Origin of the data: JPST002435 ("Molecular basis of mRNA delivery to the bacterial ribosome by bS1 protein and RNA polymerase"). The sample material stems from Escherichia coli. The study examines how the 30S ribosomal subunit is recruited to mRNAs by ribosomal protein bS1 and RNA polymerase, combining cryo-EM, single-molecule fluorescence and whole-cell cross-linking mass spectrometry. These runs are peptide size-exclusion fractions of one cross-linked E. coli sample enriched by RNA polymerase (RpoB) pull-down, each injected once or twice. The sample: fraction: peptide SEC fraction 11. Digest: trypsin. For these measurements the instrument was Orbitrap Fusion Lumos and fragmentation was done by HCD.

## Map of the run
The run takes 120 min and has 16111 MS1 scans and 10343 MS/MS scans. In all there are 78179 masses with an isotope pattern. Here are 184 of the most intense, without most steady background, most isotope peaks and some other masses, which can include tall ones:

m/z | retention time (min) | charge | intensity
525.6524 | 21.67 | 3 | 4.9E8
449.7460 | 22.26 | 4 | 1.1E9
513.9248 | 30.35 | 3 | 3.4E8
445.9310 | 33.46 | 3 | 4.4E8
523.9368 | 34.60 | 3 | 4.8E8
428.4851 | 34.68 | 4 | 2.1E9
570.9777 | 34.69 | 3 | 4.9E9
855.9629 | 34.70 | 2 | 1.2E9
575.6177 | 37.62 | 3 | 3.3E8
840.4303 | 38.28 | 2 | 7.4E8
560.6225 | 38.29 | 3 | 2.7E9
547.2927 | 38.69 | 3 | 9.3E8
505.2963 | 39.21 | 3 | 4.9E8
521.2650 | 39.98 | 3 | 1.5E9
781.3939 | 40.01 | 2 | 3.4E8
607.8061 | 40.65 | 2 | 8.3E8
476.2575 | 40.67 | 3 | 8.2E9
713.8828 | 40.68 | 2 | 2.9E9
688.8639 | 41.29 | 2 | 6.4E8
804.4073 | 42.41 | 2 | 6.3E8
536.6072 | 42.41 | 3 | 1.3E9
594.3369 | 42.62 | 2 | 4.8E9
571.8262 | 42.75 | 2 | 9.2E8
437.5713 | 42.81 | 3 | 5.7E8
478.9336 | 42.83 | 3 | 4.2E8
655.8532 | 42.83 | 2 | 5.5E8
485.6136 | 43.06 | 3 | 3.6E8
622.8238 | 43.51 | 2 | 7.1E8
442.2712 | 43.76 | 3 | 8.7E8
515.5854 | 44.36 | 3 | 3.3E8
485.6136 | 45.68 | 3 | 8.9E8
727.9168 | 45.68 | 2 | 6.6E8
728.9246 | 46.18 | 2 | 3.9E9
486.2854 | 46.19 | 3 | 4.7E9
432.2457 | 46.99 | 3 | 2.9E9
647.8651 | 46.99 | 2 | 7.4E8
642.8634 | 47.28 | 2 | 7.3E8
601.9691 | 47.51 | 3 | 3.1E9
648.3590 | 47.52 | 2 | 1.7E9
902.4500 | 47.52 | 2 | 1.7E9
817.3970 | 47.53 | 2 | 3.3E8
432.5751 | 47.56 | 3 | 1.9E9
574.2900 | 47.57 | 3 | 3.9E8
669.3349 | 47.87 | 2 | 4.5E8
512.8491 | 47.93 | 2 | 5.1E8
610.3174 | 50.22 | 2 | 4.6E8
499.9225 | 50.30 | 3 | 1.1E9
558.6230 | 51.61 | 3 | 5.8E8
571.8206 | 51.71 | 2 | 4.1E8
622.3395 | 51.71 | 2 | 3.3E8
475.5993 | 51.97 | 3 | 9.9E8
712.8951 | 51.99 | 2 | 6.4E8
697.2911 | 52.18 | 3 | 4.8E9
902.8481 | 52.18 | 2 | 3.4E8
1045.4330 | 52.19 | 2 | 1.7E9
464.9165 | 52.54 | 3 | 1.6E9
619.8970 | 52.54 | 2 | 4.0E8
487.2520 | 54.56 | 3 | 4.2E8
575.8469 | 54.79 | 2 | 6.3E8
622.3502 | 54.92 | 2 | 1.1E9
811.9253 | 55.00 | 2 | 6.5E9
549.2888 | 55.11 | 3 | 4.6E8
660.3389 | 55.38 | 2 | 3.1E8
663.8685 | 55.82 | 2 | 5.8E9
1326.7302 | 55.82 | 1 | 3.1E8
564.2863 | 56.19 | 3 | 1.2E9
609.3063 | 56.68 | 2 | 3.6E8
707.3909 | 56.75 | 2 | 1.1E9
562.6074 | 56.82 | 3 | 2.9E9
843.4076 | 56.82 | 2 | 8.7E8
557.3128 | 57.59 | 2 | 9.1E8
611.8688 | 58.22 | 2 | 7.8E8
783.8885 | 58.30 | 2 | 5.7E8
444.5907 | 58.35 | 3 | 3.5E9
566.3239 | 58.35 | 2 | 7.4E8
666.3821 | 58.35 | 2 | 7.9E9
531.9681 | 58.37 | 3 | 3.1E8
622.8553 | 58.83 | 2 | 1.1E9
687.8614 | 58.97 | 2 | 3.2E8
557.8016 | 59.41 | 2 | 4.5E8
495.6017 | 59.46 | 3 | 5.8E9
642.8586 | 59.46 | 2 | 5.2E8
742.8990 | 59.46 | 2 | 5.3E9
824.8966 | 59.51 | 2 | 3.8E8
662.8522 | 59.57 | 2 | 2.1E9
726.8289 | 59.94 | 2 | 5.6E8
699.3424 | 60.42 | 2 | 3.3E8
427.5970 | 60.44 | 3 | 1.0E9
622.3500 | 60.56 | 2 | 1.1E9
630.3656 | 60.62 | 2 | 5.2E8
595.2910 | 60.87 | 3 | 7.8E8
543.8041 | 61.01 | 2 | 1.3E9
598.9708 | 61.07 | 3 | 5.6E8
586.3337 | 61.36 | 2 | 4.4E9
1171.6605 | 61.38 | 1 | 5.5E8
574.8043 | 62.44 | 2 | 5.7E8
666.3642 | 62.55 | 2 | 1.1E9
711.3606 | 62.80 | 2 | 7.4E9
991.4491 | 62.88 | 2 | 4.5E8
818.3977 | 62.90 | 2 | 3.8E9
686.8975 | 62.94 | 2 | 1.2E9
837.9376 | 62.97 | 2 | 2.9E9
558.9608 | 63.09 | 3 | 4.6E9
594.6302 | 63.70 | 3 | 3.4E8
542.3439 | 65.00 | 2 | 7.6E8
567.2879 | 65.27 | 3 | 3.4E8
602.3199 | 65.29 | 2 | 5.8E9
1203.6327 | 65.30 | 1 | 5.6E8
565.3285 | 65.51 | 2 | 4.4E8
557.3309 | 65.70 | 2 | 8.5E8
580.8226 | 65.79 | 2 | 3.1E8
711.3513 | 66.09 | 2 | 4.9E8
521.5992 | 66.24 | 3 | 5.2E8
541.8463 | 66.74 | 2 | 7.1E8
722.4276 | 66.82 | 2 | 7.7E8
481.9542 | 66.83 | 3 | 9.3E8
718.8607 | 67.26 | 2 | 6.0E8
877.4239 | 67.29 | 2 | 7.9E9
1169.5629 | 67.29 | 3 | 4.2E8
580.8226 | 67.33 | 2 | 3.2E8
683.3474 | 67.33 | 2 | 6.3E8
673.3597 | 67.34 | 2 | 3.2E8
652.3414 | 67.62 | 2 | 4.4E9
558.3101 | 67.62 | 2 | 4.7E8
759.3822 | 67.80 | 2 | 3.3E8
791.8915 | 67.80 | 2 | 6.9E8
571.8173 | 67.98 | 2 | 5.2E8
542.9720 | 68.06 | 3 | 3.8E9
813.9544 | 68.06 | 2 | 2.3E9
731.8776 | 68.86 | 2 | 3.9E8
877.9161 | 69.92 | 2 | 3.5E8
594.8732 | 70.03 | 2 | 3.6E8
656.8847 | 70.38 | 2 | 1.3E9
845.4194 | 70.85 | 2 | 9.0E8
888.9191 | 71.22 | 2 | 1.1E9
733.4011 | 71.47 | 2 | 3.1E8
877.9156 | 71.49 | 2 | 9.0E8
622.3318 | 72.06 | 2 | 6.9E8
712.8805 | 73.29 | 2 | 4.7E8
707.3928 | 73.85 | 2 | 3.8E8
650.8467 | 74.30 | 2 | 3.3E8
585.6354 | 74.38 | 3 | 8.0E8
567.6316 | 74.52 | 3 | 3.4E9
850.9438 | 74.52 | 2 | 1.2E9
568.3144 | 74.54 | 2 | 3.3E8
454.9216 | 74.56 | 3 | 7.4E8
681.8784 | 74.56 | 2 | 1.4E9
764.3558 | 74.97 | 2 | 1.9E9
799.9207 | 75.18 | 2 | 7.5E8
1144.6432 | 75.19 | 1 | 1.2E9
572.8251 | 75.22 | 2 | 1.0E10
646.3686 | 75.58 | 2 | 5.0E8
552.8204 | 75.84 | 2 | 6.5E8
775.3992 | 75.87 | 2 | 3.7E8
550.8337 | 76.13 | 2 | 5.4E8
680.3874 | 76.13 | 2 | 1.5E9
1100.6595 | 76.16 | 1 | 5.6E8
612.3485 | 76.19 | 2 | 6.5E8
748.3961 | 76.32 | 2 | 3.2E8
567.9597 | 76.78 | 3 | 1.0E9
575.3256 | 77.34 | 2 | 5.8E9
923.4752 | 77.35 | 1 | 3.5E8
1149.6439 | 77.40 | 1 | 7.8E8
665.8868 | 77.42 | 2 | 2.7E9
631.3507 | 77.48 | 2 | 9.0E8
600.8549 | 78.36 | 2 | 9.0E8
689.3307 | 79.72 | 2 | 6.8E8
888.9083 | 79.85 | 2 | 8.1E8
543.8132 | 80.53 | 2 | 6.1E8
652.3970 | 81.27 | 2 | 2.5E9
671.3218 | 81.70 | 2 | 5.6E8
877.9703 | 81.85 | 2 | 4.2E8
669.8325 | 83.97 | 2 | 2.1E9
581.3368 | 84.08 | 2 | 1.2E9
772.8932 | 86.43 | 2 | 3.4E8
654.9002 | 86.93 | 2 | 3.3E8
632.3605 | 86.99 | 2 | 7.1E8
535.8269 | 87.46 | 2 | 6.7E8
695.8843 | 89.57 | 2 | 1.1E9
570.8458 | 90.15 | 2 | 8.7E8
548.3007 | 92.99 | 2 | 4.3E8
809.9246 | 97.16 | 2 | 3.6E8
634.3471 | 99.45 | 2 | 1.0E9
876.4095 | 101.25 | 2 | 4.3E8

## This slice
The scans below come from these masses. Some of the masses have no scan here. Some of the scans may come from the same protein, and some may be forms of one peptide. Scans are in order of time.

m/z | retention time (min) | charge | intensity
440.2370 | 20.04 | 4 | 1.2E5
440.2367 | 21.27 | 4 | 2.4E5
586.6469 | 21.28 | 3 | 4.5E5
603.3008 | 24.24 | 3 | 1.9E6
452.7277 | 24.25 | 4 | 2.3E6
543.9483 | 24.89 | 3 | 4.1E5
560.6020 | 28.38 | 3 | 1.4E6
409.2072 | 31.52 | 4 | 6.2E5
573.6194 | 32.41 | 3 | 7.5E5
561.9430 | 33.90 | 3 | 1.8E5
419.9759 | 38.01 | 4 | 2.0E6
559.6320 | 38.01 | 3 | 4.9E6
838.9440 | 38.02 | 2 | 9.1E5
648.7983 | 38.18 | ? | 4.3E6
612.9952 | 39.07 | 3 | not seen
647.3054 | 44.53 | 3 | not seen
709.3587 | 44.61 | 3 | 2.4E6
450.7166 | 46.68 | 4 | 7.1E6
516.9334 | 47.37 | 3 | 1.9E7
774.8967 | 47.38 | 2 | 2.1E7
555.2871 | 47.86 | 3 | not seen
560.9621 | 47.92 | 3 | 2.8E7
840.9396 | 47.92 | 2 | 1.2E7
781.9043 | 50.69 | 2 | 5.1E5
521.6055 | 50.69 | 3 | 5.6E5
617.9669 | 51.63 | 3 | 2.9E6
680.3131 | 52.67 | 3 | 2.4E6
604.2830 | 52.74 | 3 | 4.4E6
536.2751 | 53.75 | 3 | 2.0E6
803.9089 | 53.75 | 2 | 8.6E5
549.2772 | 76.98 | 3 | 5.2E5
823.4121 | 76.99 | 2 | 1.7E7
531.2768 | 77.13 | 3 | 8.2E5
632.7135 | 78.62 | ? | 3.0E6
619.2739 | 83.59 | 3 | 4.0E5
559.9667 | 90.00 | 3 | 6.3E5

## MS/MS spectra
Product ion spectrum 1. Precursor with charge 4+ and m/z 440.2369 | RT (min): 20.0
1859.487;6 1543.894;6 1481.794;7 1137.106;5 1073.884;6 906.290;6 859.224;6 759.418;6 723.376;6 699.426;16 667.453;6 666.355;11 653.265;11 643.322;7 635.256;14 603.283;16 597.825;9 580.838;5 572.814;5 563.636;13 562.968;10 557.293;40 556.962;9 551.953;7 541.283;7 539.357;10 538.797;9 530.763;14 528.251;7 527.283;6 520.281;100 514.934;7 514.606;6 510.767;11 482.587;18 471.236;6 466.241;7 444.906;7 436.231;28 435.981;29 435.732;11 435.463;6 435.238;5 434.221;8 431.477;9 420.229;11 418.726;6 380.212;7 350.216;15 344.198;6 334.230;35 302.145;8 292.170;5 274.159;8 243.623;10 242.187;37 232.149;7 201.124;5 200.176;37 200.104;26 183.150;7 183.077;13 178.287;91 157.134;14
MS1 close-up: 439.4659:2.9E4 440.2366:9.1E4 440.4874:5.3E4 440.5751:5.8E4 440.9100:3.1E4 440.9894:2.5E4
Peaks accounted for:
m/z 183.077: b2-NH3+
m/z 200.104: b2+
m/z 380.212: y6++
m/z 435.732: parent-H2O++++
m/z 435.981: parent-NH3++++
m/z 436.231: int HLQG
m/z 466.241: int AEHK
m/z 482.587: y12+++
m/z 520.281: y13+++
m/z 541.283: y9++
m/z 562.968: y14+++
m/z 597.825: y10++
m/z 666.355: y11++
m/z 723.376: y12++
m/z 759.418: y6+
Ranking:
1) AQINHLQGHFAEHKK (99%)
Protein: Small ribosomal subunit protein uS15 (rpsO, Q8X9M2)

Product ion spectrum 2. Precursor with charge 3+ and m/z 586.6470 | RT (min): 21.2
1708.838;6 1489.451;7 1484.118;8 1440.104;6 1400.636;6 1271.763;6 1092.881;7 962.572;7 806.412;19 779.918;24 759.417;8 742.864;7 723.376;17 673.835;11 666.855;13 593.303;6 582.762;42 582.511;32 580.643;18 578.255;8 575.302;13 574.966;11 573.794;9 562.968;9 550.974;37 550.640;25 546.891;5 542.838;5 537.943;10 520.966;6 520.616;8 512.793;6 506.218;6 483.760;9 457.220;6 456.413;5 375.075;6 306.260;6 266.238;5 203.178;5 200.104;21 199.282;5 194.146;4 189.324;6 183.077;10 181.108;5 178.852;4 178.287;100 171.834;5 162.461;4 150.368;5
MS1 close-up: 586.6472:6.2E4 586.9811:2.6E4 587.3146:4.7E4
Same neutral mass as scan 1, at another charge. Recurring here: that scan's b2+, y6+, y12++ and y14+++.
Peaks accounted for:
m/z 183.077: b2-NH3+
m/z 200.104: b2+
m/z 562.968: y14+++
m/z 573.794: b10++
m/z 580.643: parent-H2O+++
m/z 673.835: b12++
m/z 723.376: y12++
m/z 759.417: y6+
m/z 779.918: y13++
m/z 806.412: b14++
Ranking:
1) AQINHLQGHFAEHKK (90%)
Protein: Small ribosomal subunit protein uS15 (rpsO, Q8X9M2)

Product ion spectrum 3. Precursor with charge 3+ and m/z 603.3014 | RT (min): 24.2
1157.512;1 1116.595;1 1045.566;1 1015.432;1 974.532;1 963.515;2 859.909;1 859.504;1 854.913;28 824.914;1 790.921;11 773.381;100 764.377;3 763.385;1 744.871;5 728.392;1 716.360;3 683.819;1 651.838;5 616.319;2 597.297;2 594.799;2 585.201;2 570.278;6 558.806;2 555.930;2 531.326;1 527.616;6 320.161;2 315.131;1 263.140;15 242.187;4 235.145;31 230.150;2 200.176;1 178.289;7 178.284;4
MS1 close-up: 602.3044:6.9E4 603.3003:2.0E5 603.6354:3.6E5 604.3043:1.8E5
Peaks accounted for:
m/z 235.145: a2+
m/z 263.140: b2+
m/z 315.131: int GGEA
m/z 320.161: b3+
m/z 531.326: y5+
m/z 558.806: y11++
m/z 570.278: y17+++
m/z 597.297: parent-H2O+++
m/z 616.319: y12++
m/z 651.838: y13++
m/z 716.360: y14++
m/z 744.871: y15++
m/z 764.377: y16-H2O++
m/z 773.381: y16++
m/z 854.913: y17++
m/z 859.504: y8+
m/z 974.532: y9+
m/z 1045.566: y10+
m/z 1116.595: y11+
Ranking:
1) VYGGEADAADKAEAANKK (99%)
Protein: Fumarate reductase flavoprotein subunit (frdA, P00363)

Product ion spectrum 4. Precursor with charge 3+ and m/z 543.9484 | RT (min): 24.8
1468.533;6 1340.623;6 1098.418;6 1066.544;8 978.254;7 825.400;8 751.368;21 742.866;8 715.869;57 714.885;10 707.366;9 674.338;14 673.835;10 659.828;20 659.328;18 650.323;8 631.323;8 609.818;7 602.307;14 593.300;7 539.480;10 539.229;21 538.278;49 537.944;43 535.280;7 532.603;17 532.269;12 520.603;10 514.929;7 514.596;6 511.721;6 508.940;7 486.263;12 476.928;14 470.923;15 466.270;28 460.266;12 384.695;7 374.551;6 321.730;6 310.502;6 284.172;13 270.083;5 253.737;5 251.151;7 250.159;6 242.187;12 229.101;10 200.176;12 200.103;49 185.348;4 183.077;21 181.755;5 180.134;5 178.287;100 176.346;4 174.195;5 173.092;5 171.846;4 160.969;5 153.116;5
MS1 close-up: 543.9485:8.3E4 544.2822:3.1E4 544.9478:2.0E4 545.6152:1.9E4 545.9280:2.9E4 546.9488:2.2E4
Relative to scan 1, this peptide measures about 128.10 Da lighter. Recurring here: that scan's b2+. Moved by the same mass, divided by the ion's charge: that scan's y6+ to 631.323 (y5+ here), y11++ to 602.307 (y10++ here), y12++ to 659.328 (y11++ here).
Peaks accounted for:
m/z 183.077: b2-NH3+
m/z 200.103: b2+
m/z 284.172: y2+
m/z 384.695: y6++
m/z 537.944: parent-H2O+++
m/z 538.278: parent-H2O+++ isotope
m/z 593.300: y10-H2O++
m/z 602.307: y10++
m/z 631.323: y5+
m/z 650.323: y11-H2O++
m/z 659.328: y11++
m/z 659.828: y11++ isotope
m/z 673.835: b12++
m/z 674.338: b12++ isotope
m/z 715.869: y12++
m/z 825.400: y7+
m/z 1066.544: y9+
Ranking:
1) AQINHLQGHFAEHK (99%)
Protein: Small ribosomal subunit protein uS15 (rpsO, Q8X9M2)

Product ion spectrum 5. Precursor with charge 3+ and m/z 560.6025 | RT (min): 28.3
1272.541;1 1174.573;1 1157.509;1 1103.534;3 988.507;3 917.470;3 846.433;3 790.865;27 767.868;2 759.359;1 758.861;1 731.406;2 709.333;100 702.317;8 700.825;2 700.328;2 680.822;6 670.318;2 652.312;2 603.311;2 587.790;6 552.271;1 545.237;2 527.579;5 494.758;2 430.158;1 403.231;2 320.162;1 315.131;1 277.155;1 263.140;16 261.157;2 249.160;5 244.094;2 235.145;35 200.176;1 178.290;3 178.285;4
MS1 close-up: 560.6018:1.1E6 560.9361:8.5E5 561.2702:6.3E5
Relative to scan 3, this peptide measures about 128.10 Da lighter. The peaks in common include scan 3's b2+ and b3+. Shifted by that mass: that scan's y5+ to 403.231 (y4+ here), y8+ to 731.406 (y7+ here), y9+ to 846.433 (y8+ here), y10+ to 917.470 (y9+ here), y11+ to 988.507 (y10+ here).
Peaks accounted for:
m/z 235.145: a2+
m/z 244.094: int GGE
m/z 261.157: y2+
m/z 263.140: b2+
m/z 315.131: int GGEA
m/z 320.162: b3+
m/z 403.231: y4+
m/z 494.758: y10++
m/z 527.579: y16+++
m/z 552.271: y11++
m/z 587.790: y12++
m/z 603.311: y6+
m/z 652.312: y13++
m/z 680.822: y14++
m/z 700.328: y15-H2O++
m/z 700.825: y15-NH3++
m/z 709.333: y15++
m/z 731.406: y7+
m/z 790.865: y16++
m/z 846.433: y8+
m/z 917.470: y9+
m/z 988.507: y10+
m/z 1103.534: y11+
m/z 1174.573: y12+
Ranking:
1) VYGGEADAADKAEAANK (99%)
Protein: Fumarate reductase flavoprotein subunit (frdA, P00363)

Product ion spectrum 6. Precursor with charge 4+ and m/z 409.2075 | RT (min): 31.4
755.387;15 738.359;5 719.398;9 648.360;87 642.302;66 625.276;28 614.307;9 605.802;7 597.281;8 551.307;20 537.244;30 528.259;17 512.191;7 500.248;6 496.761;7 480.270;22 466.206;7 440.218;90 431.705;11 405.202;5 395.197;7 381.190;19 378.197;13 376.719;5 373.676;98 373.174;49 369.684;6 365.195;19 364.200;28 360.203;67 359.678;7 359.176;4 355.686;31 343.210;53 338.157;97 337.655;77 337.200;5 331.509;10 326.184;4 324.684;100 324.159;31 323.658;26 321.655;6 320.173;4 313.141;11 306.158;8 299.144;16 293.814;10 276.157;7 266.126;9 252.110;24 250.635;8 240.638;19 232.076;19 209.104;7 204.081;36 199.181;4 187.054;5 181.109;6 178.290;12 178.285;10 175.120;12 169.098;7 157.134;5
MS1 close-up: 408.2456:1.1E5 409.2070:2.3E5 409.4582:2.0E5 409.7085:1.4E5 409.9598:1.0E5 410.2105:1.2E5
Peaks accounted for:
m/z 169.098: int AP
m/z 175.120: y1+
m/z 181.109: int AH-CO
m/z 204.081: int C[+57.0215]A-CO
m/z 209.104: int AH
m/z 232.076: int C[+57.0215]A
m/z 240.638: y4++
m/z 252.110: b3+
m/z 276.157: y5++
m/z 293.814: y8+++
m/z 306.158: int PAH
m/z 313.141: b6-NH3++
m/z 321.655: b6++
m/z 324.684: y6++
m/z 326.184: y3-NH3+
m/z 331.509: y9+++
m/z 337.200: a4+
m/z 343.210: y3+
m/z 360.203: y7++
m/z 365.195: b4+
m/z 369.684: b7-NH3++
m/z 378.197: b7++
m/z 431.705: y8-NH3++
m/z 440.218: y8++
m/z 480.270: y4+
m/z 496.761: y9++
m/z 528.259: b5+
m/z 551.307: y5+
m/z 614.307: a6+
m/z 625.276: b6-NH3+
m/z 642.302: b6+
m/z 648.360: y6+
m/z 719.398: y7+
m/z 738.359: b7-NH3+
m/z 755.387: b7+
Ranking:
1) GGHIYNIC[+57.0215]APAHPAR (99%)
Protein: Protein YeeZ (yeeZ, P0AD13)

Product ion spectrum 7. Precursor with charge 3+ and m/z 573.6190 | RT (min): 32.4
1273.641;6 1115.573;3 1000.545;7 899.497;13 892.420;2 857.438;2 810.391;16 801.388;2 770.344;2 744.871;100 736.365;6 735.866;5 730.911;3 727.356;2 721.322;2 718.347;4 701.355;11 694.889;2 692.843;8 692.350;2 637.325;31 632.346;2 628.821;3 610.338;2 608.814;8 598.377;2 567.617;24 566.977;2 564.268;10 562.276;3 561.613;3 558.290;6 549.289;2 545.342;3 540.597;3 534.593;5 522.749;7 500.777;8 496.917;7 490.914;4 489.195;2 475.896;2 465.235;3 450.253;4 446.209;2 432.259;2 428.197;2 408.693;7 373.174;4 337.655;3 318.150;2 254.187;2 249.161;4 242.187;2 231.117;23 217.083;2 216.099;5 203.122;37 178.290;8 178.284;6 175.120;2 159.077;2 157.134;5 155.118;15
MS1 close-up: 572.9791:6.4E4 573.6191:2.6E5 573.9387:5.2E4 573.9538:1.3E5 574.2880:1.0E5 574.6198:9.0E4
Peaks accounted for:
m/z 159.077: int GT
m/z 175.120: y1+
m/z 203.122: a2+
m/z 216.099: int SQ
m/z 217.083: int TD
m/z 231.117: b2+
m/z 242.187: int LK
m/z 318.150: b3+
m/z 428.197: b4-H2O+
m/z 432.259: y3+
m/z 446.209: b4+
m/z 450.253: y7++
m/z 496.917: y13+++
m/z 500.777: y8++
m/z 540.597: y14+++
m/z 545.342: y4+
m/z 549.289: y9-H2O++
m/z 558.290: y9++
m/z 567.617: parent-H2O+++
m/z 608.814: y10++
m/z 637.325: y11++
m/z 692.350: y12-H2O++
m/z 692.843: y12-NH3++
m/z 701.355: y12++
m/z 735.866: y13-H2O++
m/z 736.365: y13-NH3++
m/z 744.871: y13++
m/z 801.388: y14-H2O++
m/z 810.391: y14++
m/z 899.497: y7+
m/z 1000.545: y8+
m/z 1115.573: y9+
m/z 1273.641: y11+
Ranking:
1) VMSQGTDTPEQLKER (99%)
Protein: Phosphate acetyltransferase (pta, P0A9M8)

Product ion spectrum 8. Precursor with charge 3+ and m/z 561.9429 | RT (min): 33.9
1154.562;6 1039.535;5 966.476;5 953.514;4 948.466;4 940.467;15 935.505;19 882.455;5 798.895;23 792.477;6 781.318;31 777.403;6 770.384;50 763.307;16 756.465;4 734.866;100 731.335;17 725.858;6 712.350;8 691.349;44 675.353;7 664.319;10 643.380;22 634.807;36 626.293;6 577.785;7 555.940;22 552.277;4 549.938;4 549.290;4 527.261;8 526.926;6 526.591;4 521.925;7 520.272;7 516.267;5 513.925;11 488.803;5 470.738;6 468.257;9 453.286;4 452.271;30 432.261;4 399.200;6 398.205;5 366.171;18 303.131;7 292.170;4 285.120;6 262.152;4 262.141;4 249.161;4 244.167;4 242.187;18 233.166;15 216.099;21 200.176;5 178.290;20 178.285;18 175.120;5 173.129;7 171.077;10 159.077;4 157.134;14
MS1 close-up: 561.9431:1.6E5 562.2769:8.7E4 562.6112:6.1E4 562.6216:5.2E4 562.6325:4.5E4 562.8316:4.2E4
Peaks accounted for:
m/z 159.077: int AS
m/z 216.099: b3+
m/z 262.141: y2+
m/z 285.120: b4-H2O+
m/z 303.131: b4+
m/z 398.205: b5-H2O+
m/z 399.200: y3+
m/z 470.738: y7++
m/z 513.925: y13+++
m/z 516.267: int LHQH
m/z 520.272: y8++
m/z 527.261: y4+
m/z 555.940: parent-H2O+++
m/z 577.785: y9++
m/z 626.293: y10-NH3++
m/z 634.807: y10++
m/z 664.319: y5+
m/z 691.349: y11++
m/z 725.858: y12-H2O++
m/z 734.866: y12++
m/z 770.384: y13++
m/z 777.403: y6+
m/z 798.895: y14++
m/z 940.467: y7+
m/z 1039.535: y8+
m/z 1154.562: y9+
Ranking:
1) SGASLNDVYLHQHDK (99%)
Protein: CDP-diacylglycerol--serine O-phosphatidyltransferase PssA (pssA, P23830)

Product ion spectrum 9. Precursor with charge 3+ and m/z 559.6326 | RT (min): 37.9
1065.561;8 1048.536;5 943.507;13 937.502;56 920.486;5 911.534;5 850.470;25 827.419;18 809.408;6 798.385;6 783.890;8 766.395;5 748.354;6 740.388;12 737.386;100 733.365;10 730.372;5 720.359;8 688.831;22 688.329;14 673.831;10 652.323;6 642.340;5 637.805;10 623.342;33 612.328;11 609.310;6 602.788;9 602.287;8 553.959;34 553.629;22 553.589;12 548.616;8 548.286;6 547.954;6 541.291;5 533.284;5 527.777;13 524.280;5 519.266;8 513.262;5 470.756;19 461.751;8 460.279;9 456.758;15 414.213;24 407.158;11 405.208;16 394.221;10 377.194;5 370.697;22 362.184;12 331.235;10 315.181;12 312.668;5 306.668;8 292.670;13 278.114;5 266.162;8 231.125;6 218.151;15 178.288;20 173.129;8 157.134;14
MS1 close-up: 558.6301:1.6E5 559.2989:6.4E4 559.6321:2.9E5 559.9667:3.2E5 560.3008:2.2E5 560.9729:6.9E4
Peaks accounted for:
m/z 218.151: y2+
m/z 266.162: b2+
m/z 278.114: int NY
m/z 306.668: b5++
m/z 331.235: y3+
m/z 362.184: b6-NH3++
m/z 370.697: b6++
m/z 377.194: b3-NH3+
m/z 394.221: b3+
m/z 405.208: b7-H2O++
m/z 407.158: int NYE
m/z 414.213: b7++
m/z 460.279: y4+
m/z 461.751: b8-H2O++
m/z 470.756: b8++
m/z 519.266: b9-NH3++
m/z 524.280: y9-H2O++
m/z 527.777: b9++
m/z 533.284: y9++
m/z 541.291: b4+
m/z 553.629: parent-H2O+++
m/z 553.959: parent-NH3+++
m/z 609.310: b10++
m/z 612.328: b5+
m/z 623.342: y5+
m/z 642.340: y11++
m/z 673.831: b11++
m/z 720.359: y6-NH3+
m/z 730.372: b12++
m/z 737.386: y6+
m/z 740.388: b6+
m/z 809.408: b7-H2O+
m/z 827.419: b7+
m/z 850.470: y7+
m/z 937.502: y8+
m/z 1048.536: y9-NH3+
m/z 1065.561: y9+
Ranking:
1) KHQFAQSLNYEIAK (99%)
Protein: Phosphate acetyltransferase (pta, P0A9M8)

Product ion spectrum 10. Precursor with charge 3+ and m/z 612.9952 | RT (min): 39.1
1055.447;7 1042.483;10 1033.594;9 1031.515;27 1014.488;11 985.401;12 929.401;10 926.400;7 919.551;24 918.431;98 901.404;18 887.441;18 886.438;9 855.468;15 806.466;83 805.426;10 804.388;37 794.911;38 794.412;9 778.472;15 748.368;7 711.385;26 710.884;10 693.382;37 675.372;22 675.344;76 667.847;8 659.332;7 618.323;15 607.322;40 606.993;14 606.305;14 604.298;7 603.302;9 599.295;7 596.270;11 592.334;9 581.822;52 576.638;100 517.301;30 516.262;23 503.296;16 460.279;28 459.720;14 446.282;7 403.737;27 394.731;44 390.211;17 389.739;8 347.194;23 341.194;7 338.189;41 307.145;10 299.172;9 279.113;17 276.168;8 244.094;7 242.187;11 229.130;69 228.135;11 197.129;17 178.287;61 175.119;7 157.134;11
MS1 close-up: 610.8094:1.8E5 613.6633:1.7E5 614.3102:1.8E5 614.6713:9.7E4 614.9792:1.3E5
Peaks accounted for:
m/z 175.119: y1+
m/z 228.135: int LN
m/z 244.094: int NE
m/z 276.168: y2+
m/z 299.172: int LNA
m/z 338.189: b6-H2O++
m/z 347.194: b6++
m/z 390.211: y3+
m/z 394.731: b7-H2O++
m/z 403.737: b7++
m/z 459.720: y8++
m/z 460.279: b8++
m/z 503.296: y4+
m/z 516.262: y9++
m/z 517.301: b9++
m/z 581.822: b10++
m/z 592.334: b5+
m/z 606.993: parent-H2O+++
m/z 607.322: parent-NH3+++
m/z 618.323: y5+
m/z 659.332: b12-NH3++
m/z 667.847: b12++
m/z 675.344: y6+
m/z 675.372: b6-H2O+
m/z 693.382: b6+
m/z 778.472: a7+
m/z 804.388: y7+
m/z 806.466: b7+
m/z 901.404: y8-NH3+
m/z 918.431: y8+
m/z 919.551: b8+
m/z 1014.488: y9-NH3+
m/z 1031.515: y9+
m/z 1033.594: b9+
Ranking:
1) RHLNATIINEGDINTR (99%)
Protein: Phosphate acetyltransferase (pta, P0A9M8)

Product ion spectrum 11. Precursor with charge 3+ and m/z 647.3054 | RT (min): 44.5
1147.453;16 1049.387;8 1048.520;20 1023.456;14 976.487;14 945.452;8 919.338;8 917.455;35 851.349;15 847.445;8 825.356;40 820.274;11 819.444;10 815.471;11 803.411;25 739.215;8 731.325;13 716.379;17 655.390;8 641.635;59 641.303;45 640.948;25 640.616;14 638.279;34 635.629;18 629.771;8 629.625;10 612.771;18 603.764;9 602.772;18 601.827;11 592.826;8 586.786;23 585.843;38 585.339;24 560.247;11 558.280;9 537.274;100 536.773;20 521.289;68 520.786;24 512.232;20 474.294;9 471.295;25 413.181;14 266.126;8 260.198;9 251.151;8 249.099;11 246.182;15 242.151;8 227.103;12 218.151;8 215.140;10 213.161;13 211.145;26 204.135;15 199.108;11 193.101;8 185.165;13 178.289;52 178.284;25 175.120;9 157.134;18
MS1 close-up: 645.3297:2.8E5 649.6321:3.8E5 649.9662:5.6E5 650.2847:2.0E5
Peaks accounted for:
m/z 204.135: y2+
m/z 413.181: b6++
m/z 471.295: y5+
m/z 512.232: b8++
m/z 558.280: y11++
m/z 560.247: b9-H2O++
m/z 585.339: y6+
m/z 603.764: b10-H2O++
m/z 612.771: b10++
m/z 641.303: parent-H2O+++
m/z 641.635: parent-NH3+++
m/z 716.379: y7+
m/z 803.411: y8+
m/z 825.356: b6+
m/z 917.455: y9+
m/z 1023.456: b8+
Ranking:
1) FYRENDPTNSMNPGIGK (90%)
Protein: Quinone-dependent D-lactate dehydrogenase (dld, P06149)

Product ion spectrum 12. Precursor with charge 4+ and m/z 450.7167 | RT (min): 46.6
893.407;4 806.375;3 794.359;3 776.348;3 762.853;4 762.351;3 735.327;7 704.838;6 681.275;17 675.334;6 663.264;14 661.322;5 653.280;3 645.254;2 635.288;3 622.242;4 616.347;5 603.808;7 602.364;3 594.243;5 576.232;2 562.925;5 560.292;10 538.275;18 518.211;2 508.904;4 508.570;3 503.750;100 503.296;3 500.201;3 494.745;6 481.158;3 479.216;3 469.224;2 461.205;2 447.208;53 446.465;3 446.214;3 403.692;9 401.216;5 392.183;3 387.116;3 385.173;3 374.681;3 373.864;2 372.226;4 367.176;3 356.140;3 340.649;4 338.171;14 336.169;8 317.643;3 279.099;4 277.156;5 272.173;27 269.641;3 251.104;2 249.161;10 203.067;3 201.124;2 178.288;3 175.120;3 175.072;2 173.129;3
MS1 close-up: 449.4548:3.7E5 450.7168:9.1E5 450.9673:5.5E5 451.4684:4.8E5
Peaks accounted for:
m/z 173.129: int SI-CO
m/z 175.072: int DS-CO
m/z 175.120: y1+
m/z 201.124: int SI
m/z 203.067: int DS
m/z 249.161: a2+
m/z 251.104: int YD-CO
m/z 269.641: y4++
m/z 272.173: y2+
m/z 277.156: b2+
m/z 279.099: int YD
m/z 336.169: y8+++
m/z 338.171: y5++
m/z 356.140: int SMH
m/z 373.864: y9+++
m/z 392.183: b3+
m/z 401.216: y3+
m/z 403.692: y6++
m/z 446.214: parent-H2O++++
m/z 446.465: parent-H2O++++ isotope
m/z 447.208: y7++
m/z 461.205: b4-H2O+
m/z 469.224: int LSMH
m/z 479.216: b4+
m/z 481.158: int YDSD
m/z 494.745: y8-H2O++
m/z 503.750: y8++
m/z 508.570: y13+++
m/z 508.904: y13+++ isotope
m/z 538.275: y4+
m/z 560.292: y9++
m/z 562.925: y14+++
m/z 576.232: b5-H2O+
m/z 594.243: b5+
m/z 603.808: y10++
m/z 653.280: a6+
m/z 661.322: y11++
m/z 663.264: b6-H2O+
m/z 675.334: y5+
m/z 681.275: b6+
m/z 704.838: y12++
m/z 762.351: y13++
m/z 762.853: y13++ isotope
m/z 776.348: b7-H2O+
m/z 794.359: b7+
m/z 806.375: y6+
m/z 893.407: y7+
Ranking:
1) IYDSDSILSMHHEPR (99%)
Protein: Soluble pyridine nucleotide transhydrogenase (sthA, Q8X727)

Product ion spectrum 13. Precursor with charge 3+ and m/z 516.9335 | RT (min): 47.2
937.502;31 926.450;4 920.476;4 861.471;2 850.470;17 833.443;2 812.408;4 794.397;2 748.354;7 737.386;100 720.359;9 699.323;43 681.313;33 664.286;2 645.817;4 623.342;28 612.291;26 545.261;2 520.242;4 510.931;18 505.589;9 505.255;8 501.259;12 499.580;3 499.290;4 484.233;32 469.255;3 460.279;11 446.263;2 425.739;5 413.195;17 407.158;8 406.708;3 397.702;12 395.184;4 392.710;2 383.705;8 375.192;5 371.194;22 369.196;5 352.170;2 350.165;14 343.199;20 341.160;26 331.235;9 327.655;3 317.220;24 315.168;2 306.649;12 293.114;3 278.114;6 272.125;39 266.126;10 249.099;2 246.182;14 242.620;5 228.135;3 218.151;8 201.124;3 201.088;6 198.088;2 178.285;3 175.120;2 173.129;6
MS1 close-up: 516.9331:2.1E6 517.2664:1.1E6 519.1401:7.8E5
Compared with scan 9, this peptide measures about 128.10 Da lighter. Shared peaks include scan 9's y2+, y3+, y4+, y5+, y6+, y7+ and y8+. Shifted by that mass, divided by the ion's charge: that scan's b3+ to 266.126 (b2+ here), b4+ to 413.195 (b3+ here), b5+ to 484.233 (b4+ here), b5++ to 242.620 (b4++ here), b6+ to 612.291 (b5+ here).
Peaks accounted for:
m/z 201.124: y2-NH3+
m/z 218.151: y2+
m/z 228.135: int LN
m/z 242.620: b4++
m/z 249.099: b2-NH3+
m/z 266.126: b2+
m/z 278.114: int NY
m/z 293.114: int YE
m/z 306.649: b5++
m/z 315.168: int SLN
m/z 331.235: y3+
m/z 341.160: b6-H2O++
m/z 350.165: b6++
m/z 369.196: y6++
m/z 395.184: b3-H2O+
m/z 397.702: b7-H2O++
m/z 406.708: b7++
m/z 407.158: int NYE
m/z 413.195: b3+
m/z 425.739: y7++
m/z 460.279: y4+
m/z 469.255: y8++
m/z 484.233: b4+
m/z 510.931: parent-H2O+++
m/z 520.242: int LNYE
m/z 545.261: b9++
m/z 612.291: b5+
m/z 623.342: y5+
m/z 681.313: b6-H2O+
m/z 699.323: b6+
m/z 720.359: y6-NH3+
m/z 737.386: y6+
m/z 794.397: b7-H2O+
m/z 812.408: b7+
m/z 833.443: y7-NH3+
m/z 850.470: y7+
m/z 920.476: y8-NH3+
m/z 926.450: b8+
m/z 937.502: y8+
Ranking:
1) HQFAQSLNYEIAK (99%)
Protein: Phosphate acetyltransferase (pta, P0A9M8)

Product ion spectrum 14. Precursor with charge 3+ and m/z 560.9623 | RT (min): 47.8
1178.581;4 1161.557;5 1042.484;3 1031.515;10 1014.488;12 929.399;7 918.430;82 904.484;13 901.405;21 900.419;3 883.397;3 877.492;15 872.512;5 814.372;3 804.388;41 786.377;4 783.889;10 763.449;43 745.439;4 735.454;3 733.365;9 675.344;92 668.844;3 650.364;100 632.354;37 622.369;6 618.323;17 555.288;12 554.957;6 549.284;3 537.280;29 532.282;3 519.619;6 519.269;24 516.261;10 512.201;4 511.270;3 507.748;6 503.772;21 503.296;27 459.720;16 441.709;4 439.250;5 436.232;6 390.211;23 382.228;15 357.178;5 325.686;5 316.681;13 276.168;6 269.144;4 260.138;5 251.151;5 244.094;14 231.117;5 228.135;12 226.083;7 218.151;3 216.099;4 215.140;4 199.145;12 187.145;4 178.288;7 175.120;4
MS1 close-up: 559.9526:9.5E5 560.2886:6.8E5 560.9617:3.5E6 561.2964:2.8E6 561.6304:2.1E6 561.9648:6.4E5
Against scan 10, the neutral mass is about 156.10 Da lighter. Recurring here: that scan's y4+, y5+, y6+, y7+, y8+, y8++, y9+ and y9++. Shifted by that mass, divided by the ion's charge: scan 10's b5+ to 436.232 (b4+ here), b6+ to 537.280 (b5+ here), b6++ to 269.144 (b5++ here), b7+ to 650.364 (b6+ here), b7++ to 325.686 (b6++ here).
Peaks accounted for:
m/z 175.120: y1+
m/z 187.145: int TI-CO
m/z 215.140: int TI
m/z 216.099: int NT
m/z 226.083: int NE-H2O
m/z 228.135: int LN
m/z 244.094: int NE
m/z 251.151: b2+
m/z 260.138: b5-H2O++
m/z 269.144: b5++
m/z 276.168: y2+
m/z 316.681: b6-H2O++
m/z 325.686: b6++
m/z 357.178: int INE
m/z 382.228: b7++
m/z 390.211: y3+
m/z 436.232: b4+
m/z 439.250: b8++
m/z 459.720: y8++
m/z 503.296: y4+
m/z 503.772: b9++
m/z 507.748: y9-NH3++
m/z 516.261: y9++
m/z 519.269: b5-H2O+
m/z 532.282: b10++
m/z 537.280: b5+
m/z 554.957: parent-H2O+++
m/z 555.288: parent-NH3+++
m/z 618.323: y5+
m/z 622.369: a6+
m/z 632.354: b6-H2O+
m/z 650.364: b6+
m/z 675.344: y6+
m/z 735.454: a7+
m/z 745.439: b7-H2O+
m/z 763.449: b7+
m/z 786.377: y7-H2O+
m/z 804.388: y7+
m/z 877.492: b8+
m/z 900.419: y8-H2O+
m/z 901.405: y8-NH3+
m/z 918.430: y8+
m/z 1014.488: y9-NH3+
m/z 1031.515: y9+
m/z 1161.557: b11-NH3+
m/z 1178.581: b11+
Ranking:
1) HLNATIINEGDINTR (99%)
Protein: Phosphate acetyltransferase (pta, P0A9M8)

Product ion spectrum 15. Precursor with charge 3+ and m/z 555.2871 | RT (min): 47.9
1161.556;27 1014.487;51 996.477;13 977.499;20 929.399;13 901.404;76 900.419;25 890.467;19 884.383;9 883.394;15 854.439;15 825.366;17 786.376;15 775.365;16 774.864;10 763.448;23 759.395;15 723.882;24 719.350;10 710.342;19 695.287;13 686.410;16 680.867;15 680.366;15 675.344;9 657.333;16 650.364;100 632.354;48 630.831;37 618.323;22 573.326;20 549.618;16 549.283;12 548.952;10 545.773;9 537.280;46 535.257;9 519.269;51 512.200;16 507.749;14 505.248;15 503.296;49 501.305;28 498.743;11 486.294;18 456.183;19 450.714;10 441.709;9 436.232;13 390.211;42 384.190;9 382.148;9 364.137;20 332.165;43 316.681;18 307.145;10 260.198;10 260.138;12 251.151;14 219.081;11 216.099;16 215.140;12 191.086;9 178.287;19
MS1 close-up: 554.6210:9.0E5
Compared with scan 14, the neutral mass is about 17.03 Da lighter. Recurring here: that scan's b4+, b5+, b6+, b7+, y3+, y4+, y5+ and y6+. Shifted by that mass, divided by the ion's charge: scan 14's b11+ to 1161.556, y8+ to 901.404, y9+ to 1014.487, y9++ to 507.749.
Peaks accounted for:
m/z 215.140: int TI
m/z 216.099: int NT
m/z 251.151: b2+
m/z 260.138: b5-H2O++
m/z 316.681: b6-H2O++
m/z 390.211: y3+
m/z 436.232: b4+
m/z 498.743: y9-H2O++
m/z 503.296: y4+
m/z 507.749: y9++
m/z 519.269: b5-H2O+
m/z 537.280: b5+
m/z 549.283: parent-H2O+++
m/z 549.618: parent-H2O+++ isotope
m/z 618.323: y5+
m/z 632.354: b6-H2O+
m/z 650.364: b6+
m/z 657.333: y6-H2O+
m/z 675.344: y6+
m/z 763.448: b7+
m/z 786.376: y7-H2O+
m/z 883.394: y8-H2O+
m/z 884.383: y8-NH3+
m/z 901.404: y8+
m/z 996.477: y9-H2O+
m/z 1014.487: y9+
m/z 1161.556: b11+
Ranking:
1) HLNATIIN[-17.0265]EGDINTR (75%)
Protein: Phosphate acetyltransferase (pta, P0A9M8), if the peptide is right

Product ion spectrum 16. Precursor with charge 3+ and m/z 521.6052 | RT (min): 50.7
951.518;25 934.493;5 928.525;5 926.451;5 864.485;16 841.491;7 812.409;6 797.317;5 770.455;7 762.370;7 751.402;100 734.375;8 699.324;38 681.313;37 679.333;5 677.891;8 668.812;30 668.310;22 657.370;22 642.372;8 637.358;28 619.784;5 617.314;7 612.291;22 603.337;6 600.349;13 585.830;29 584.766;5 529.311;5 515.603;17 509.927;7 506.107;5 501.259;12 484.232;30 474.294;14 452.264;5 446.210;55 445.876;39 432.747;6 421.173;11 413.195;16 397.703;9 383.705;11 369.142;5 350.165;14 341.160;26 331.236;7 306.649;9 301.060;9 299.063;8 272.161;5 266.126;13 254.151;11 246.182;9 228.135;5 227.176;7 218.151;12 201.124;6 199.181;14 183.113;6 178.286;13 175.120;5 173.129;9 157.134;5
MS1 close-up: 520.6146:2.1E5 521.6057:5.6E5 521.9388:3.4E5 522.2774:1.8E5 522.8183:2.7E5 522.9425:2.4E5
Compared with scan 13, this peptide measures about 14.02 Da heavier. The peaks in common include that scan's b5+, b5++, b6+, b6++, b7+, b8+, y2+ and y3+. Shifted by that mass, divided by the ion's charge: scan 13's y4+ to 474.294, y5+ to 637.358, y6+ to 751.402, y7+ to 864.485, y7++ to 432.747.
Peaks accounted for:
m/z 201.124: y2-NH3+
m/z 218.151: y2+
m/z 228.135: int LN
m/z 266.126: b2+
m/z 306.649: b5++
m/z 331.236: y3+
m/z 341.160: b6-H2O++
m/z 350.165: b6++
m/z 397.703: b7-H2O++
m/z 413.195: b3+
m/z 421.173: int NYE[+14.0157]
m/z 432.747: y7++
m/z 474.294: y4+
m/z 484.232: b4+
m/z 515.603: parent-H2O+++
m/z 612.291: b5+
m/z 637.358: y5+
m/z 681.313: b6-H2O+
m/z 699.324: b6+
m/z 734.375: y6-NH3+
m/z 751.402: y6+
m/z 812.409: b7+
m/z 864.485: y7+
m/z 926.451: b8+
m/z 934.493: y8-NH3+
m/z 951.518: y8+
Ranking:
1) HQFAQSLNYE[+14.0157]IAK (90%)
Protein: Phosphate acetyltransferase (pta, P0A9M8)

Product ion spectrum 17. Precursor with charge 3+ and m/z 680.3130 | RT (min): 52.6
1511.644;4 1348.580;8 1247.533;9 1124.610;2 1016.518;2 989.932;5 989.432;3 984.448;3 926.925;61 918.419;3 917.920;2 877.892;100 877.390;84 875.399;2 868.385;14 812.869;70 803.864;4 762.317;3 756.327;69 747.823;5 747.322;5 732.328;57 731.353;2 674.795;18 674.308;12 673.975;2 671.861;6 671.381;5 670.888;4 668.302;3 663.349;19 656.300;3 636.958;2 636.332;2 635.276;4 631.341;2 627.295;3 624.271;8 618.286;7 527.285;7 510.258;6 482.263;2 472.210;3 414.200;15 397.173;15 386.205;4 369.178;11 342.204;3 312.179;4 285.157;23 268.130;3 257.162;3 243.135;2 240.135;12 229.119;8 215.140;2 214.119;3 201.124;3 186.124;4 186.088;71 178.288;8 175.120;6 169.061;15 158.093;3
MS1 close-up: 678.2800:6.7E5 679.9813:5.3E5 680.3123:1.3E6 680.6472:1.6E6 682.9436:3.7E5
Peaks accounted for: -
Ranking: no reliable match

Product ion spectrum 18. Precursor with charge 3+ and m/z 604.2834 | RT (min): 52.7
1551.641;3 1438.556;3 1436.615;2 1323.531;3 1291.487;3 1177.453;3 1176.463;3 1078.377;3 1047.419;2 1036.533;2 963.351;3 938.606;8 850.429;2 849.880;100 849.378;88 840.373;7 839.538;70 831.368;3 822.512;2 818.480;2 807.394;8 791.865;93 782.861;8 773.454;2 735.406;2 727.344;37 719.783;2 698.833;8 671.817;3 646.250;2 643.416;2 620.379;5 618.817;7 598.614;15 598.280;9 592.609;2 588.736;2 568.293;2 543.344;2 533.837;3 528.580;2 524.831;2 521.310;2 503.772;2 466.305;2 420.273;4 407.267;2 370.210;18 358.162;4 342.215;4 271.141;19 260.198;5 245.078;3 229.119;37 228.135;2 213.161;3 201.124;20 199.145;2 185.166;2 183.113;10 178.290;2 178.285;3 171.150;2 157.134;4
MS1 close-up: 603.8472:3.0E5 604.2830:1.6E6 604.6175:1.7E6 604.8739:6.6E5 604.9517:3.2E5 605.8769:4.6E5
Peaks accounted for:
m/z 201.124: a2+
m/z 229.119: b2+
m/z 245.078: int DE
m/z 260.198: y2+
m/z 358.162: b3+
m/z 407.267: y3+
m/z 503.772: y8++
m/z 521.310: y4+
m/z 568.293: y9++
m/z 598.280: parent-H2O+++
m/z 598.614: parent-H2O+++ isotope
m/z 618.817: y10++
m/z 620.379: y5+
m/z 698.833: y11++
m/z 727.344: y12++
m/z 735.406: y6+
m/z 782.861: y13-H2O++
m/z 791.865: y13++
m/z 840.373: y14-H2O++
m/z 849.378: y14++
m/z 849.880: y14++ isotope
m/z 850.429: y7+
m/z 1551.641: b13+
Ranking:
1) LDEGC[+57.0215]TERDDVNFLK (99%)
Protein: Fumarate reductase flavoprotein subunit (frdA, P00363)

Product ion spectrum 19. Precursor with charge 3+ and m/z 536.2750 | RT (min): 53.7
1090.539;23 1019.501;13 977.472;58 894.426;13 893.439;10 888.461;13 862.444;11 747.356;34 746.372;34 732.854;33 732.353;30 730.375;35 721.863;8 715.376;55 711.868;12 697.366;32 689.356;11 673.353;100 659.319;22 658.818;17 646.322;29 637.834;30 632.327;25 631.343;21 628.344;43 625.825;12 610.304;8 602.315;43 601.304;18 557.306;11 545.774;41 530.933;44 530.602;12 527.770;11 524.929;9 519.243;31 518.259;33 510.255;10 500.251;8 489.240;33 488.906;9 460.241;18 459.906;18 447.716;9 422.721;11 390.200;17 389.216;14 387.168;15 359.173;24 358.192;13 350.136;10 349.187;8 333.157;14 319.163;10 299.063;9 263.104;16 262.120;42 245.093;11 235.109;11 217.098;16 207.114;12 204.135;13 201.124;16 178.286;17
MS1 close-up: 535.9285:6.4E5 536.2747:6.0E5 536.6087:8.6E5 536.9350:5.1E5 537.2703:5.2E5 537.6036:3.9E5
Peaks accounted for:
m/z 245.093: b2-NH3+
m/z 262.120: b2+
m/z 333.157: b3+
m/z 387.168: b4-NH3+
m/z 500.251: b5-NH3+
m/z 510.255: y8++
m/z 530.602: parent-NH3+++
m/z 545.774: y9++
m/z 602.315: y10++
m/z 637.834: y11++
m/z 646.322: y5+
m/z 673.353: y12++
m/z 721.863: y13-NH3++
m/z 730.375: y13++
m/z 888.461: y7+
m/z 1019.501: y8+
m/z 1090.539: y9+
Ranking:
1) FNAAIAMNKPWSEK (99%)
Protein: RNA polymerase sigma factor RpoD (rpoD, P00579)

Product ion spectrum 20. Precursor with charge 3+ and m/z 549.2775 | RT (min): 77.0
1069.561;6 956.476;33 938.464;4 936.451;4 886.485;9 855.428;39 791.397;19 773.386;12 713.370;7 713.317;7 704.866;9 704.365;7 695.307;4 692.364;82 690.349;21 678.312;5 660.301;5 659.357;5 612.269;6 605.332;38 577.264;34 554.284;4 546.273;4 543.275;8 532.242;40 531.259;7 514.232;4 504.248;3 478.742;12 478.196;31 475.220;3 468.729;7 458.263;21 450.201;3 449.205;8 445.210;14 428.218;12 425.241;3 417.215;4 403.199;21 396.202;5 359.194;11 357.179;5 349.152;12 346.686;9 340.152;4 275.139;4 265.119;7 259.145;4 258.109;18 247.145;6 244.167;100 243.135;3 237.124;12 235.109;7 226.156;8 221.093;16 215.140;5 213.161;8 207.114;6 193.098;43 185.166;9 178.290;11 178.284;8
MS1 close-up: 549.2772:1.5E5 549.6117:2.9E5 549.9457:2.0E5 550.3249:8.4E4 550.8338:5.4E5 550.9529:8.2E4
Peaks accounted for:
m/z 185.166: int VI-CO
m/z 193.098: a2+
m/z 207.114: int SF-CO
m/z 213.161: int VI
m/z 215.140: int IT
m/z 221.093: b2+
m/z 226.156: y2-H2O+
m/z 235.109: int SF
m/z 237.124: int TY-CO
m/z 244.167: y2+
m/z 247.145: int FV
m/z 258.109: int QE
m/z 265.119: int TY
m/z 346.686: y6++
m/z 349.152: b3+
m/z 357.179: int QEV
m/z 359.194: y3+
m/z 428.218: y7++
m/z 449.205: int SFVD
m/z 450.201: a4+
m/z 458.263: y4+
m/z 478.196: b4+
m/z 478.742: y8++
m/z 543.275: parent-H2O+++
m/z 577.264: b5+
m/z 605.332: y5+
m/z 690.349: b6+
m/z 692.364: y6+
m/z 704.365: y12-H2O++
m/z 704.866: y12-H2O++ isotope
m/z 713.370: y12++
m/z 773.386: b7-H2O+
m/z 791.397: b7+
m/z 855.428: y7+
m/z 936.451: b8-H2O+
m/z 938.464: y8-H2O+
m/z 956.476: y8+
m/z 1069.561: y9+
Ranking:
1) GYQEVITYSFVDPK (99%)
Protein: Phenylalanine--tRNA ligase beta subunit (pheT, P07395)

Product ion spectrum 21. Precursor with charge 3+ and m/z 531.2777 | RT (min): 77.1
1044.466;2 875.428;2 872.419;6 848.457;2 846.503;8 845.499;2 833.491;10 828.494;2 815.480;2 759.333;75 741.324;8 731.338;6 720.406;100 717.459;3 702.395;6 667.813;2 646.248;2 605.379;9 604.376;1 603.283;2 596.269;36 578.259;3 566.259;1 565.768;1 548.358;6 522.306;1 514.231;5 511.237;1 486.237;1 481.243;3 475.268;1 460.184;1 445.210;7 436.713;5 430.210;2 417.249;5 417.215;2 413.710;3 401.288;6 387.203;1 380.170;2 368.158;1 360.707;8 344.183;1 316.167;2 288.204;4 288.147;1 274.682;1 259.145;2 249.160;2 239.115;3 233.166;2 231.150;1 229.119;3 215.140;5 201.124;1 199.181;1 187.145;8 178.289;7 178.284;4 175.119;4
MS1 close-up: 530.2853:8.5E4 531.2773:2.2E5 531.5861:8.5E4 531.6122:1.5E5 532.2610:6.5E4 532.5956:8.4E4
Peaks accounted for:
m/z 175.119: y1+
m/z 201.124: int ID-CO
m/z 229.119: int ID
m/z 239.115: b2+
m/z 274.682: y4++
m/z 288.204: y2+
m/z 344.183: int TEI
m/z 360.707: y6++
m/z 368.158: b3+
m/z 380.170: b6++
m/z 401.288: y3+
m/z 417.249: y7++
m/z 436.713: b7++
m/z 481.243: b4+
m/z 548.358: y4+
m/z 578.259: b5-H2O+
m/z 596.269: b5+
m/z 605.379: y5+
m/z 720.406: y6+
m/z 731.338: a6+
m/z 741.324: b6-H2O+
m/z 759.333: b6+
m/z 833.491: y7+
m/z 872.419: b7+
m/z 1044.466: b9+
Ranking:
1) HTEIDYIN[+0.9840]GFLLR (99%)
Protein: 2-dehydropantoate 2-reductase (panE, Q8XE72)

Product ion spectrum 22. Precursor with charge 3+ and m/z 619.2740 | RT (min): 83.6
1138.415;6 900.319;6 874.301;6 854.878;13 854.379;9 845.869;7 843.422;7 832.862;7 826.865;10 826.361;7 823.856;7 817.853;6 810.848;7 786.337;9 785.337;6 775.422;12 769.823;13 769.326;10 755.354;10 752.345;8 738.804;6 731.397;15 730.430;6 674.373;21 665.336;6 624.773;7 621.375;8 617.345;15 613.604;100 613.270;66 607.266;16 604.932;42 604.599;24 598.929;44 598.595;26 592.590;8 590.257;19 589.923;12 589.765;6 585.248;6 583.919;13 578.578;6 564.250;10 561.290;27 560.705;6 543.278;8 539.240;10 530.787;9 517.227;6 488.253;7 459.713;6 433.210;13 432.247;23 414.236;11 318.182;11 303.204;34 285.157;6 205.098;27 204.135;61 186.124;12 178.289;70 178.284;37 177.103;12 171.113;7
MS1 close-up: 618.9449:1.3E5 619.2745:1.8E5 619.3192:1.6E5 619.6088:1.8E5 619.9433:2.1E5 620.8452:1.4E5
Peaks accounted for:
m/z 171.113: int GI
m/z 177.103: a2+
m/z 186.124: y2-H2O+
m/z 204.135: y2+
m/z 205.098: b2+
m/z 303.204: y3+
m/z 318.182: b3+
m/z 414.236: y4-H2O+
m/z 432.247: y4+
m/z 433.210: b4+
m/z 539.240: y9++
m/z 543.278: y5-H2O+
m/z 561.290: y5+
m/z 564.250: b5+
m/z 589.765: y10++
m/z 613.270: parent-H2O+++
m/z 613.604: parent-H2O+++ isotope
m/z 674.373: y6+
m/z 769.823: y13++
m/z 775.422: y7+
m/z 817.853: y14-NH3++
m/z 826.361: y14++
m/z 826.865: y14++ isotope
m/z 845.869: y15-H2O++
m/z 854.878: y15++
m/z 900.319: b8-H2O+
Ranking:
1) FGIDMNTDYTLEEVGK and an aluminium ion in place of three protons (+23.958 Da), position not fixed by the fragments (90%)
Protein: RNA polymerase sigma factor RpoD (rpoD, P00579)

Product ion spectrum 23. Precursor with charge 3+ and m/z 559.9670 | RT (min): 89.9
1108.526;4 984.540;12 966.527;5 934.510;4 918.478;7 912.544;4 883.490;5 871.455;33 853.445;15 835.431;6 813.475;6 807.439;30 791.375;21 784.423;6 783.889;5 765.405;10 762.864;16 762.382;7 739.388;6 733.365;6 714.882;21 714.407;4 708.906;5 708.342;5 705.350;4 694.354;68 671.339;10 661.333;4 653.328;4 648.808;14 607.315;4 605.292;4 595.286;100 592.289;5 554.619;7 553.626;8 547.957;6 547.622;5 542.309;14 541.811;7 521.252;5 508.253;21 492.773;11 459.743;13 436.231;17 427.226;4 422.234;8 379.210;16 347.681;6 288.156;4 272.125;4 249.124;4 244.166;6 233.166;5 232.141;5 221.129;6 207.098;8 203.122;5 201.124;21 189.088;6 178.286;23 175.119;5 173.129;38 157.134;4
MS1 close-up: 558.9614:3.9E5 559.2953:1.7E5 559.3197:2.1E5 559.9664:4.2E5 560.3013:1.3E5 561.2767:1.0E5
Peaks accounted for:
m/z 173.129: a2+
m/z 175.119: y1+
m/z 201.124: b2+
m/z 232.141: y2+
m/z 288.156: b3+
m/z 347.681: y6++
m/z 379.210: y3+
m/z 427.226: b9-H2O++
m/z 436.231: b9++
m/z 492.773: b10++
m/z 508.253: y4+
m/z 542.309: b11++
m/z 595.286: y5+
m/z 694.354: y6+
m/z 739.388: y14++
m/z 807.439: y7+
m/z 853.445: b9-H2O+
m/z 871.455: b9+
m/z 966.527: b10-H2O+
m/z 984.540: b10+
Ranking:
1) SLST[-18.0106]EATAKIVSEFGR (25%)
2) SLSTEAT[-18.0106]AKIVSEFGR (25%)
3) SLS[-18.0106]TEATAKIVSEFGR (20%)
4) SLSTE[-18.0106]ATAKIVSEFGR (15%)
The fragments leave the site open.
Protein: Small ribosomal subunit protein uS15 (rpsO, Q8X9M2)

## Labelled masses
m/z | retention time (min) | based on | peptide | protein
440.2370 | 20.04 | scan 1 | AQINHLQGHFAEHKK | rpsO
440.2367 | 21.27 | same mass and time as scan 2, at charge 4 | AQINHLQGHFAEHKK | rpsO
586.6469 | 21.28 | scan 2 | AQINHLQGHFAEHKK | rpsO
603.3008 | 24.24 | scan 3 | VYGGEADAADKAEAANKK | frdA
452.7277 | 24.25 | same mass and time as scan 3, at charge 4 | VYGGEADAADKAEAANKK | frdA
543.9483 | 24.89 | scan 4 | AQINHLQGHFAEHK | rpsO
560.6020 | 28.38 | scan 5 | VYGGEADAADKAEAANK | frdA
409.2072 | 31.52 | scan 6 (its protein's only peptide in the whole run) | GGHIYNIC[+57.0215]APAHPAR | yeeZ (rests on one peptide)
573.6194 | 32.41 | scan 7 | VMSQGTDTPEQLKER | pta
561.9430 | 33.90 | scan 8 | SGASLNDVYLHQHDK | pssA
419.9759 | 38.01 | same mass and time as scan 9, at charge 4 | KHQFAQSLNYEIAK | pta
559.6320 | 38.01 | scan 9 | KHQFAQSLNYEIAK | pta
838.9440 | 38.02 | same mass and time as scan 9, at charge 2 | KHQFAQSLNYEIAK | pta
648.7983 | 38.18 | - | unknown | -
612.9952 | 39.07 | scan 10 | RHLNATIINEGDINTR | pta
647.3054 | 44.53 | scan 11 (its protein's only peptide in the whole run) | FYRENDPTNSMNPGIGK | dld (rests on one peptide)
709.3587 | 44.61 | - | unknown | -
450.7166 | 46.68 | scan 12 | IYDSDSILSMHHEPR | sthA
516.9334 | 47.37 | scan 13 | HQFAQSLNYEIAK | pta
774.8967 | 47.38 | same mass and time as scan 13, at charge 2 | HQFAQSLNYEIAK | pta
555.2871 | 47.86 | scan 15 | HLNATIIN[-17.0265]EGDINTR (uncertain) | pta, if the peptide is right
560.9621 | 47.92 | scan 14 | HLNATIINEGDINTR | pta
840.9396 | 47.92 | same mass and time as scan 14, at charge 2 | HLNATIINEGDINTR | pta
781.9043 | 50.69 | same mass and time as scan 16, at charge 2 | HQFAQSLNYE[+14.0157]IAK | pta
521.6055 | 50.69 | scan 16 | HQFAQSLNYE[+14.0157]IAK | pta
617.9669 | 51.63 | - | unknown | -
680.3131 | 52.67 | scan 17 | unknown | -
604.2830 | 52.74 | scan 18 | LDEGC[+57.0215]TERDDVNFLK | frdA
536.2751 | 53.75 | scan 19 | FNAAIAMNKPWSEK | rpoD
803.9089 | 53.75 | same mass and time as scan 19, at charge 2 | FNAAIAMNKPWSEK | rpoD
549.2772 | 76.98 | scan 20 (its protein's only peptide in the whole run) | GYQEVITYSFVDPK | pheT (rests on one peptide)
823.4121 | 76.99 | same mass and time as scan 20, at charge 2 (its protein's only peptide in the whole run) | GYQEVITYSFVDPK | pheT (rests on one peptide)
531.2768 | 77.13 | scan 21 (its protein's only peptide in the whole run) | HTEIDYIN[+0.9840]GFLLR | panE (rests on one peptide)
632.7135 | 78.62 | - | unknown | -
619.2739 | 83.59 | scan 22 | FGIDMNTDYTLEEVGK, carrying an aluminium ion in place of three protons (+23.958 Da) at an undetermined site | rpoD
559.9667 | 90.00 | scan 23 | SLST[-18.0106]EATAKIVSEFGR (site uncertain) | rpsO

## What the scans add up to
- Scans 1, 2, 4 and 23: 3 peptides of Small ribosomal subunit protein uS15 (rpsO, Q8X9M2). These scans cover residues 2-17 and 34-48 of its 89 residues.
- Scans 3, 5 and 18: 3 peptides of Fumarate reductase flavoprotein subunit (frdA, P00363). These scans cover residues 536-550 and 580-597 of its 602 residues.
- Scans 7, 9, 10, 13, 14 and 16: 5 peptides of Phosphate acetyltransferase (pta, P0A9M8). These scans cover residues 115-128, 137-151 and 237-252 of its 714 residues. Scan 15 may belong here too.
- Scans 19 and 22: 2 peptides of RNA polymerase sigma factor RpoD (rpoD, P00579). These scans cover residues 316-329 and 563-578 of its 613 residues.